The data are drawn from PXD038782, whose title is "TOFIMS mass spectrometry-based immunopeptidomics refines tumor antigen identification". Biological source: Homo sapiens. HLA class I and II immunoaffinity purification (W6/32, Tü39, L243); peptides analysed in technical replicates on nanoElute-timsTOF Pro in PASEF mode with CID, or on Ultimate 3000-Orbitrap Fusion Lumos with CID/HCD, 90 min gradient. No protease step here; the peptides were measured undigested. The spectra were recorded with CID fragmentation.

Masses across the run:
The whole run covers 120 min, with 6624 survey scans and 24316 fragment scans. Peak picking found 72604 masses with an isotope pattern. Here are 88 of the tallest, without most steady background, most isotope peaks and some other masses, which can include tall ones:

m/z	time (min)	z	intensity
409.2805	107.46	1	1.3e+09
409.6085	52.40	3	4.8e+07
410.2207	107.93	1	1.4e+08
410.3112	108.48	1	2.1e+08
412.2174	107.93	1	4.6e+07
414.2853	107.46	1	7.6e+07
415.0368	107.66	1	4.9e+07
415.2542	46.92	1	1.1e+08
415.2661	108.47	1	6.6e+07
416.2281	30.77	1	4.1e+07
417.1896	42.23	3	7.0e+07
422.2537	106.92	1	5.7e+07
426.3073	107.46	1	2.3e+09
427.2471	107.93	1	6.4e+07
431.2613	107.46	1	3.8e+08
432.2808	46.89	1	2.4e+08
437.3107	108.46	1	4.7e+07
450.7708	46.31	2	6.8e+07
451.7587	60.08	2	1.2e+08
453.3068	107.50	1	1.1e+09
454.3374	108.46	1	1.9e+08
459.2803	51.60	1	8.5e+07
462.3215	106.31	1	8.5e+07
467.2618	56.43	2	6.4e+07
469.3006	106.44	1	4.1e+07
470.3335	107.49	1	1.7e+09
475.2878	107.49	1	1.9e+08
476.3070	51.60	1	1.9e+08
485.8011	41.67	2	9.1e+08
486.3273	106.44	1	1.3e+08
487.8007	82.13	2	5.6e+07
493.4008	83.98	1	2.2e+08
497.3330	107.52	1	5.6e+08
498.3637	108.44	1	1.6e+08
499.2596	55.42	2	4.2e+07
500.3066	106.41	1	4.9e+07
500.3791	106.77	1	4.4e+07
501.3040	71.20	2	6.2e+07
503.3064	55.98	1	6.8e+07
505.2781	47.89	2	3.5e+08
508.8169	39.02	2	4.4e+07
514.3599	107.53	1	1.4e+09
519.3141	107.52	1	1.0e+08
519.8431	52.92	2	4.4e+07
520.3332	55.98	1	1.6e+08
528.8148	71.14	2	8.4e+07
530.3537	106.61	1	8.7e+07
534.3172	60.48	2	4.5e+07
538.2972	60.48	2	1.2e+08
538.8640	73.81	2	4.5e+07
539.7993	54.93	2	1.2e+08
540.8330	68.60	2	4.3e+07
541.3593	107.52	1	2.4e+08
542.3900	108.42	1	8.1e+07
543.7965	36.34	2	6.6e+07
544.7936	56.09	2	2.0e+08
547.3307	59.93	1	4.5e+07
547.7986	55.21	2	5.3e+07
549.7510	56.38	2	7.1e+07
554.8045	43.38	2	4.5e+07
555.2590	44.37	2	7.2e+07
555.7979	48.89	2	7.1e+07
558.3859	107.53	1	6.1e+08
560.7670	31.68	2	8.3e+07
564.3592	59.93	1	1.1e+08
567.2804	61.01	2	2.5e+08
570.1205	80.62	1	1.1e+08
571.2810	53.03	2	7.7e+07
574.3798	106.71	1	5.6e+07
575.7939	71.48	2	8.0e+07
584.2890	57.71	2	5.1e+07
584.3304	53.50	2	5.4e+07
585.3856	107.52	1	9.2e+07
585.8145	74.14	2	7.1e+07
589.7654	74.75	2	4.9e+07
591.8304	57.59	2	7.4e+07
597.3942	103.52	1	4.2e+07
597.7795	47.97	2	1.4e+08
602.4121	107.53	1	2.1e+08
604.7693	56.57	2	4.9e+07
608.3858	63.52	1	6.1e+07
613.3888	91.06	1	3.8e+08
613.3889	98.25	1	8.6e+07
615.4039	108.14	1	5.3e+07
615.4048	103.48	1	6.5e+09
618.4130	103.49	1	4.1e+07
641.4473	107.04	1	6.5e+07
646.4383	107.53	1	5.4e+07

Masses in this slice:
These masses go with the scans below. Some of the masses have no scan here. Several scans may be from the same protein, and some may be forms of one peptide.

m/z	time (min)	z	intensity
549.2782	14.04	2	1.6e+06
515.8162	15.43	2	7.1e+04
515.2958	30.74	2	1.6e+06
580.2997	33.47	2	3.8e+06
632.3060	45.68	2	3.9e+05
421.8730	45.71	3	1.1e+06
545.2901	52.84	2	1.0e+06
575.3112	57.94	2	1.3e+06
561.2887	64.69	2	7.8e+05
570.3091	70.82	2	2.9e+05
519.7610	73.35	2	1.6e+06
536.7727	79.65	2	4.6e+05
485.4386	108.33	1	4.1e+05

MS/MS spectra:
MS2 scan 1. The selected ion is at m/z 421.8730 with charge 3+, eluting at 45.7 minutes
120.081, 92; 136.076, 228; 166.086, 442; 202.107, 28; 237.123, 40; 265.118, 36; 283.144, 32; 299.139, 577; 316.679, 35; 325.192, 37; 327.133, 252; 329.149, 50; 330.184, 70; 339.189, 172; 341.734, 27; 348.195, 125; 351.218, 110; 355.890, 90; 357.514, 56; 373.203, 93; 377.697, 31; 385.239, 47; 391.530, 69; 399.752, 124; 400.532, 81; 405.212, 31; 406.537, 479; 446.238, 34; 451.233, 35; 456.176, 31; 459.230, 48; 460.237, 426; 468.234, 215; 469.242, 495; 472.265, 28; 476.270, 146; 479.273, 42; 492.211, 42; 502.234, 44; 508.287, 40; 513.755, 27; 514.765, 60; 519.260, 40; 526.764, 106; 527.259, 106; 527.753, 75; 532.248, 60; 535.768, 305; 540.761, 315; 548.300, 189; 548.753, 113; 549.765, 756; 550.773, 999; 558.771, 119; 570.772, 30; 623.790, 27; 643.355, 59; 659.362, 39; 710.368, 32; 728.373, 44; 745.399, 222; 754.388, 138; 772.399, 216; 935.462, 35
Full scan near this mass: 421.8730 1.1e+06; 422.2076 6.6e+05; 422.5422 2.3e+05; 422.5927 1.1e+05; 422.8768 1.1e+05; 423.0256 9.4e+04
Ranked matches:
1. YYEKLHTYF (firm)
Ions assigned: 166.086 is y1 +F; 329.149 is y2 +Y; 469.242 is y7^2+; 550.773 is y8^2+ +Y; 327.133 is b2 +YY; 456.176 is b3 +E; 935.462 is b7; 468.234 is b7^2+; 549.765 is b8^2+ +Y; 460.237 is y7-18^2+; 459.230 is b7-18^2+; 540.761 is b8-18^2+; 299.139 is a2; 237.123 is int. TY-28; 265.118 is int. TY; 508.287 is int. EKLH; 120.081 is imm. F; 136.076 is imm. Y

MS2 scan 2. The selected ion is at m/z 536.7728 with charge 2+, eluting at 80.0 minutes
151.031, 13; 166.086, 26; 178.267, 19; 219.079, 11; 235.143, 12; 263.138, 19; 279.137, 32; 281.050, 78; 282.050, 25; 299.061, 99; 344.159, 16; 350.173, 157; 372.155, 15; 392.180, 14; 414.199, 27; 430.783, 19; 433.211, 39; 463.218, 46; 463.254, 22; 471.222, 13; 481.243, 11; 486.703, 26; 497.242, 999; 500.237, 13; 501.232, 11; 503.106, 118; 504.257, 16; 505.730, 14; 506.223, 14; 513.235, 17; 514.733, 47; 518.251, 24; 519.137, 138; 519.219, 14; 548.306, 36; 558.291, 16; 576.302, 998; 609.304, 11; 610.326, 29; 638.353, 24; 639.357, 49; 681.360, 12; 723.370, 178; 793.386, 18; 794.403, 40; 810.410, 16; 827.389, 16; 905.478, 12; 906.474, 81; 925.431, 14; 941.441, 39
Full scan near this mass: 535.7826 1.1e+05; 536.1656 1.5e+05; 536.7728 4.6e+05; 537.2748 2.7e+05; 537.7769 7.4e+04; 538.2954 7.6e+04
Ranked matches:
1. VYEAIFAM(+15.99)L (firm)
Ions assigned: 279.137 is y2 +M(+15.99)L; 350.173 is y3 +A; 497.242 is y4 +F; 610.326 is y5 +I; 681.360 is y6 +A; 810.410 is y7 +E; 263.138 is b2 +VY; 392.180 is b3 +E; 463.218 is b4 +A; 576.302 is b5 +I; 723.370 is b6 +F; 794.403 is b7 +A; 941.441 is b8 +M(+15.99); 558.291 is b5-18; 235.143 is a2; 548.306 is a5; 219.079 is int. AM(+15.99)

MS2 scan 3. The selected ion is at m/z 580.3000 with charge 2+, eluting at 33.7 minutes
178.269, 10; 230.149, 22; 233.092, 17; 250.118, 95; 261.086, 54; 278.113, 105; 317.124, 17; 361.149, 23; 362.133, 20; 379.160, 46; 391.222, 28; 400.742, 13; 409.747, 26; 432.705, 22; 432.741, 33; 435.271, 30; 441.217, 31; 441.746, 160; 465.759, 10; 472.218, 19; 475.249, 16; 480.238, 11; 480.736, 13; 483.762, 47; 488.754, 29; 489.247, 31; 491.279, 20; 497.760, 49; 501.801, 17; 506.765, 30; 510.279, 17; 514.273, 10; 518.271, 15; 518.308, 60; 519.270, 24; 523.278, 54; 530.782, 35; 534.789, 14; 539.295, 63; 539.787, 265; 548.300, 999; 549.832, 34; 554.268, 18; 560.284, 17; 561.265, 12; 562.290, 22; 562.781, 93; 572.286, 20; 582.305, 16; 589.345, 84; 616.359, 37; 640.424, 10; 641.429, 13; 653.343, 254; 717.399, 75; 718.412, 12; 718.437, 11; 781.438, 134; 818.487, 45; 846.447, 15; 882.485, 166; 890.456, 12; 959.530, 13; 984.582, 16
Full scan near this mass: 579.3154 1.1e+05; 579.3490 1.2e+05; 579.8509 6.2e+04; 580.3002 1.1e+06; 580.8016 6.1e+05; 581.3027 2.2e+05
Ranked matches:
1. NYTKAM(+15.99)RLF (firm)
Ions assigned: 435.271 is y3 +RLF; 582.305 is y4 +M(+15.99); 653.343 is y5 +A; 781.438 is y6 +K; 391.222 is y6^2+; 882.485 is y7 +T; 441.746 is y7^2+; 523.278 is y8^2+ +Y; 278.113 is b2 +NY; 379.160 is b3 +T; 441.217 is b7^2+; 497.760 is b8^2+ +L; 518.308 is y4-64; 589.345 is y5-64; 818.487 is y7-64; 409.747 is y7-64^2+; 432.741 is y7-18^2+; 491.279 is y8-64^2+; 514.273 is y8-18^2+; 261.086 is b2-17; 361.149 is b3-18; 362.133 is b3-17; 489.247 is b4-18; 560.284 is b5-18; 561.265 is b5-17; 432.705 is b7-17^2+; 488.754 is b8-18^2+; 250.118 is a2; 548.300 is precursor-64^2+

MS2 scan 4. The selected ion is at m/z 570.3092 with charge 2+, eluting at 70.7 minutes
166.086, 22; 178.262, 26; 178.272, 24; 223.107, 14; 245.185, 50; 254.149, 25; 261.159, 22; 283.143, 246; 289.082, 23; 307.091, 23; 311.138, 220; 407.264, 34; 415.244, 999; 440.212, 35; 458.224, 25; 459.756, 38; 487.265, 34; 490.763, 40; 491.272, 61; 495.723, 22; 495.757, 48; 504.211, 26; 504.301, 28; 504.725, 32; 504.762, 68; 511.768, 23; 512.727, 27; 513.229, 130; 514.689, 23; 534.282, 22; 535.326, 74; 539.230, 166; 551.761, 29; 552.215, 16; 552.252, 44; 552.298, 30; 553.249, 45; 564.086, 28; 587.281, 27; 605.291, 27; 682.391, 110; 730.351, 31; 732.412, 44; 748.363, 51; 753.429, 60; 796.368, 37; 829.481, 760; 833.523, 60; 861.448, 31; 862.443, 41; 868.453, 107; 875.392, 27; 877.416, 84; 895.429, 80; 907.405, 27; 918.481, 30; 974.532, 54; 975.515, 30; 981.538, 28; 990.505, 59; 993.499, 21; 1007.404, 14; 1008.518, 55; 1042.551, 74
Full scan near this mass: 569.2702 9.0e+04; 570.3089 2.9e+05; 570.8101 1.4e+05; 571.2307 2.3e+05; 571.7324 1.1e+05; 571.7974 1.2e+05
Ranked matches:
1. ASLDAFGAFLK (good)
Ions assigned: 407.264 is y3 +FLK; 535.326 is y5 +GA; 682.391 is y6 +F; 753.429 is y7 +A; 868.453 is y8 +D; 981.538 is y9 +L; 491.272 is y9^2+; 458.224 is b5; 605.291 is b6 +F; 993.499 is b10; 254.149 is b3-18; 440.212 is b5-18; 587.281 is b6-18

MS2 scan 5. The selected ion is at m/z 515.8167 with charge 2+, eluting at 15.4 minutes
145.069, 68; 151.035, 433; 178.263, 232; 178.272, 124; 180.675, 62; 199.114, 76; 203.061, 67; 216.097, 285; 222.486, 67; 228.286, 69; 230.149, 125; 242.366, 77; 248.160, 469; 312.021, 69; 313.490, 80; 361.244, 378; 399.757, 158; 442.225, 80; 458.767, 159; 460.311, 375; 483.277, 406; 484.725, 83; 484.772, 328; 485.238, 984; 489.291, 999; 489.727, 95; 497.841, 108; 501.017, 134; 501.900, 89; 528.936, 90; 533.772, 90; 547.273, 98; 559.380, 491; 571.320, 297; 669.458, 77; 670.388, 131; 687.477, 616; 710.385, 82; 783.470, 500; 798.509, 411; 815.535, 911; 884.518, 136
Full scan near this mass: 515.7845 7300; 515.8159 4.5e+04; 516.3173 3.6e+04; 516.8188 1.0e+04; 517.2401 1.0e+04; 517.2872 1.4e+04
Ranked matches:
1. SQQKVVITK (firm)
Ions assigned: 248.160 is y2 +TK; 361.244 is y3 +I; 460.311 is y4 +V; 559.380 is y5 +V; 687.477 is y6 +K; 815.535 is y7 +Q; 216.097 is b2 +SQ; 571.320 is b5 +QKV; 670.388 is b6 +V; 783.470 is b7 +I; 884.518 is b8 +T; 230.149 is y2-18; 669.458 is y6-18; 798.509 is y7-17; 399.757 is y7-17^2+

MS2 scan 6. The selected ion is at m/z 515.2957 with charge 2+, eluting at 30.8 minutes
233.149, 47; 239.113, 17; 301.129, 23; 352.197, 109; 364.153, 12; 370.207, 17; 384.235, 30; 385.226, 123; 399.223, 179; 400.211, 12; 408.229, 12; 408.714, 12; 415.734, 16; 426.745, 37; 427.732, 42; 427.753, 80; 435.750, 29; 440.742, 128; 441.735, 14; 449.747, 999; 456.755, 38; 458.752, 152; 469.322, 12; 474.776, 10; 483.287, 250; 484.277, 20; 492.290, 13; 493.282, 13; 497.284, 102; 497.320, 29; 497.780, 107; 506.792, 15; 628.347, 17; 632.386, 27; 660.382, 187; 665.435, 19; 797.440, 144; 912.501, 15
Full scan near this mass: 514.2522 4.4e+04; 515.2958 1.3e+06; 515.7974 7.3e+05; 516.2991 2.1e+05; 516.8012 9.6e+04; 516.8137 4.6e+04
Ranked matches:
1. VGARIYHTI (firm)
Ions assigned: 233.149 is y2 +TI; 370.207 is y3 +H; 384.235 is b4; 497.320 is b5 +I; 660.382 is b6 +Y; 797.440 is b7 +H; 399.223 is b7^2+; 449.747 is b8^2+ +T; 352.197 is y3-18; 628.347 is y5-18; 912.501 is y8-18; 456.755 is y8-18^2+; 440.742 is b8-18^2+; 469.322 is a5; 632.386 is a6; 239.113 is int. HT; 301.129 is int. YH

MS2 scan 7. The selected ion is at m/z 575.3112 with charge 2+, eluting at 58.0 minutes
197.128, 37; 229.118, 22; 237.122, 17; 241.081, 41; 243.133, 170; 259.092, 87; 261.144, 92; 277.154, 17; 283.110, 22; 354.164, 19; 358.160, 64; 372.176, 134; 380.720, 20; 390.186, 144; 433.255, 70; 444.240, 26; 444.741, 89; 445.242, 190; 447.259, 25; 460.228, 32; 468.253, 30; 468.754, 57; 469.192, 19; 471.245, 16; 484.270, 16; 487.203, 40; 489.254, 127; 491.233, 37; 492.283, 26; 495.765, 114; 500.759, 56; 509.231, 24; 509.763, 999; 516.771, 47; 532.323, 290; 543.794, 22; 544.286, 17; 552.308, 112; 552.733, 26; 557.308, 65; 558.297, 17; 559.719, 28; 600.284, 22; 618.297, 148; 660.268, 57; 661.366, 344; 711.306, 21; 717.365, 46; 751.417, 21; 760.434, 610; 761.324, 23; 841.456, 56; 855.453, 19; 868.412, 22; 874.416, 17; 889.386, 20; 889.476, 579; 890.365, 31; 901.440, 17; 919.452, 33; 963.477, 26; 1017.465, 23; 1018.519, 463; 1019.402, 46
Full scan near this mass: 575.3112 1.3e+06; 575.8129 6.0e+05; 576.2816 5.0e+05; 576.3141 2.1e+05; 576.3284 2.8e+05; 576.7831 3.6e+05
Ranked matches:
1. RYLVEVEEL (firm)
Ions assigned: 261.144 is y2 +EL; 390.186 is y3 +E; 489.254 is y4 +V; 618.297 is y5 +E; 717.365 is y6 +V; 433.255 is b3 +RYL; 532.323 is b4 +V; 661.366 is b5 +E; 760.434 is b6 +V; 380.720 is b6^2+; 889.476 is b7 +E; 445.242 is b7^2+; 1018.519 is b8 +E; 509.763 is b8^2+; 243.133 is y2-18; 372.176 is y3-18; 471.245 is y4-18; 600.284 is y5-18; 500.759 is b8-18^2+; 229.118 is int. VE; 241.081 is int. EE-18; 259.092 is int. EE; 277.154 is int. YL; 358.160 is int. EVE; 487.203 is int. EVEE

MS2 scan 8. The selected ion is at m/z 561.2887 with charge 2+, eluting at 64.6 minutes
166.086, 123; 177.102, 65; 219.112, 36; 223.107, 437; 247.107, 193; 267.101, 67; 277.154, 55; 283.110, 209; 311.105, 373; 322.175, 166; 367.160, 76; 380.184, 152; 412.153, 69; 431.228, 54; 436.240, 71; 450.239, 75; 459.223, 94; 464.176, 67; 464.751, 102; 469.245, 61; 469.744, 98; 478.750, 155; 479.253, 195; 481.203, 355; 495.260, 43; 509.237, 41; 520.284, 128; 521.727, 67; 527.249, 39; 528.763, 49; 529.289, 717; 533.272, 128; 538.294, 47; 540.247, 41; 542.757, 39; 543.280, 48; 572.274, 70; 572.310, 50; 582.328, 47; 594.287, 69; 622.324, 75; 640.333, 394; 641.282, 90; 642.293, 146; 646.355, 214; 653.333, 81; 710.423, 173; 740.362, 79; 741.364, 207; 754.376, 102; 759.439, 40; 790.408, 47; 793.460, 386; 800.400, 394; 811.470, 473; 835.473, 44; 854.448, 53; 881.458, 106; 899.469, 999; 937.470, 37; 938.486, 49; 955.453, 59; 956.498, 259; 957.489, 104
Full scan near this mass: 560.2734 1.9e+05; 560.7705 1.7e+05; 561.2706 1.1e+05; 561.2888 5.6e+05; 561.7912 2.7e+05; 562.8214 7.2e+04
Ranked matches:
1. M(+15.99)YTKLFVGF (firm)
Ions assigned: 166.086 is y1 +F; 223.107 is y2 +G; 322.175 is y3 +V; 469.245 is y4 +F; 582.328 is y5 +L; 710.423 is y6 +K; 811.470 is y7 +T; 311.105 is b2 +M(+15.99)Y; 412.153 is b3 +T; 540.247 is b4 +K; 653.333 is b5 +L; 800.400 is b6 +F; 899.469 is b7 +V; 450.239 is b7^2+; 956.498 is b8 +G; 478.750 is b8^2+; 793.460 is y7-18; 479.253 is y8-17^2+; 247.107 is b2-64; 835.473 is b7-64; 881.458 is b7-18; 938.486 is b8-18; 469.744 is b8-18^2+; 283.110 is a2; 529.289 is precursor-64^2+

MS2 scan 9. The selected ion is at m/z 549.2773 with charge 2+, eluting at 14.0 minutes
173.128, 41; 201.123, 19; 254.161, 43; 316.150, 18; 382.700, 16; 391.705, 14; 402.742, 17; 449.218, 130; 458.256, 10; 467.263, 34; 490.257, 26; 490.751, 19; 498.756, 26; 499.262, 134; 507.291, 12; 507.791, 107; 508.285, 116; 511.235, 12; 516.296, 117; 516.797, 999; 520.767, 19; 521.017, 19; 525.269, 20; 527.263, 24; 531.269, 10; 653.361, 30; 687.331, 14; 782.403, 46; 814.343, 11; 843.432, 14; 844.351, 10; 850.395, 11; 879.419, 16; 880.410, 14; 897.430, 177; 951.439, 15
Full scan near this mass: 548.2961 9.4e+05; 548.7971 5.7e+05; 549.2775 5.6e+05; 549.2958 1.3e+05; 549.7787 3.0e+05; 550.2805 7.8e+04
Ranked matches:
1. TVDEKNYTK (firm)
Ions assigned: 525.269 is y4; 653.361 is y5 +K; 782.403 is y6 +E; 391.705 is y6^2+; 897.430 is y7 +D; 449.218 is y7^2+; 498.756 is y8^2+ +V; 201.123 is b2 +TV; 316.150 is b3 +D; 687.331 is b6 +EKN; 850.395 is b7 +Y; 951.439 is b8 +T; 382.700 is y6-18^2+; 879.419 is y7-18; 880.410 is y7-17; 173.128 is a2

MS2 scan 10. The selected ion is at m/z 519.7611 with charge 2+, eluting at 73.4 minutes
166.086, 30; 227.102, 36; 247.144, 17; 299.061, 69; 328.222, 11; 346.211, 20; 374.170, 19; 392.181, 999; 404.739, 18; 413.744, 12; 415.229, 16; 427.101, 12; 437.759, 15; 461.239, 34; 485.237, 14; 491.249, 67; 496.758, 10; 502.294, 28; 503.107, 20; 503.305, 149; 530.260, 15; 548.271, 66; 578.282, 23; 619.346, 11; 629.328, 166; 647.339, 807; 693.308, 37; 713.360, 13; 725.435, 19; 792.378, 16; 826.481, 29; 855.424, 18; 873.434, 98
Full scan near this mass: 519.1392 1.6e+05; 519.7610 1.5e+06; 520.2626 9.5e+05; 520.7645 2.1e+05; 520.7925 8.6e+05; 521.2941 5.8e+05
Ranked matches:
1. VFVDSVPEF (firm)
Ions assigned: 166.086 is y1 +F; 392.181 is y3 +PE; 491.249 is y4 +V; 578.282 is y5 +S; 693.308 is y6 +D; 792.378 is y7 +V; 247.144 is b2 +VF; 346.211 is b3 +V; 461.239 is b4 +D; 548.271 is b5 +S; 647.339 is b6 +V; 873.434 is b8 +PE; 374.170 is y3-18; 530.260 is b5-18; 629.328 is b6-18; 855.424 is b8-18; 619.346 is a6; 227.102 is int. PE

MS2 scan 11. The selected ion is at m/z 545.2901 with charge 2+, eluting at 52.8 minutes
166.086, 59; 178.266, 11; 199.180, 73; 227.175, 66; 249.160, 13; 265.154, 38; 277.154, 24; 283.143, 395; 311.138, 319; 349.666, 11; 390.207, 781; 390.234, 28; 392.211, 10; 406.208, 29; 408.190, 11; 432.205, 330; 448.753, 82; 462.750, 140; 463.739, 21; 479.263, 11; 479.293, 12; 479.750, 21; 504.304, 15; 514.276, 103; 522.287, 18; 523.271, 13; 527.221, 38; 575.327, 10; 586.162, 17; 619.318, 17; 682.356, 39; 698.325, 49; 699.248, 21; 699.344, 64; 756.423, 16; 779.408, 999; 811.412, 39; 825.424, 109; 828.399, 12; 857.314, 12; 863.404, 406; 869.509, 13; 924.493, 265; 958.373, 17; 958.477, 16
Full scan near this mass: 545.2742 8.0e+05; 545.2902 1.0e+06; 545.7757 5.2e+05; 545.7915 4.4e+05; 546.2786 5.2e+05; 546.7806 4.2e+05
Ranked matches:
1. LLPNHSYVF (firm)
Ions assigned: 166.086 is y1 +F; 265.154 is y2 +V; 863.404 is y7; 432.205 is y7^2+; 227.175 is b2 +LL; 575.327 is b5 +PNH; 825.424 is b7 +SY; 924.493 is b8 +V; 462.750 is b8^2+; 958.477 is y8-18; 199.180 is a2; 698.325 is int. PNHSYV

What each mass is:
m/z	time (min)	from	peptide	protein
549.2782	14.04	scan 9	TVDEKNYTK	ADI1
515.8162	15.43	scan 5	SQQKVVITK	CYBB (or a close relative)
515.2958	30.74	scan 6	VGARIYHTI	MGST1
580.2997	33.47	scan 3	NYTKAM(+15.99)RLF	ADI1
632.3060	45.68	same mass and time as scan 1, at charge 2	YYEKLHTYF	ITGB4
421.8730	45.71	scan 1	YYEKLHTYF	ITGB4
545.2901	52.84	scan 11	LLPNHSYVF	ITGB4
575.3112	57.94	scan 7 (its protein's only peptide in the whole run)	RYLVEVEEL	PDRG1 (rests on one peptide)
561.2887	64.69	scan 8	M(+15.99)YTKLFVGF	SMPD4
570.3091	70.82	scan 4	ASLDAFGAFLK	ZKSCAN1
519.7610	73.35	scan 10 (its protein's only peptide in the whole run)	VFVDSVPEF	INTS9 (rests on one peptide)
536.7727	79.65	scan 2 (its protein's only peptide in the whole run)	VYEAIFAM(+15.99)L	PPARA (rests on one peptide)
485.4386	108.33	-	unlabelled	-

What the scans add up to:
- Scans 1 and 11: 2 peptides of Integrin beta-4 (ITGB4, P16144). These scans cover residues 332-340 and 1590-1598 of its 1822 residues.
- Scans 3 and 9: 2 peptides of Acireductone dioxygenase (ADI1, Q9BV57). These scans cover residues 136-149 of its 179 residues.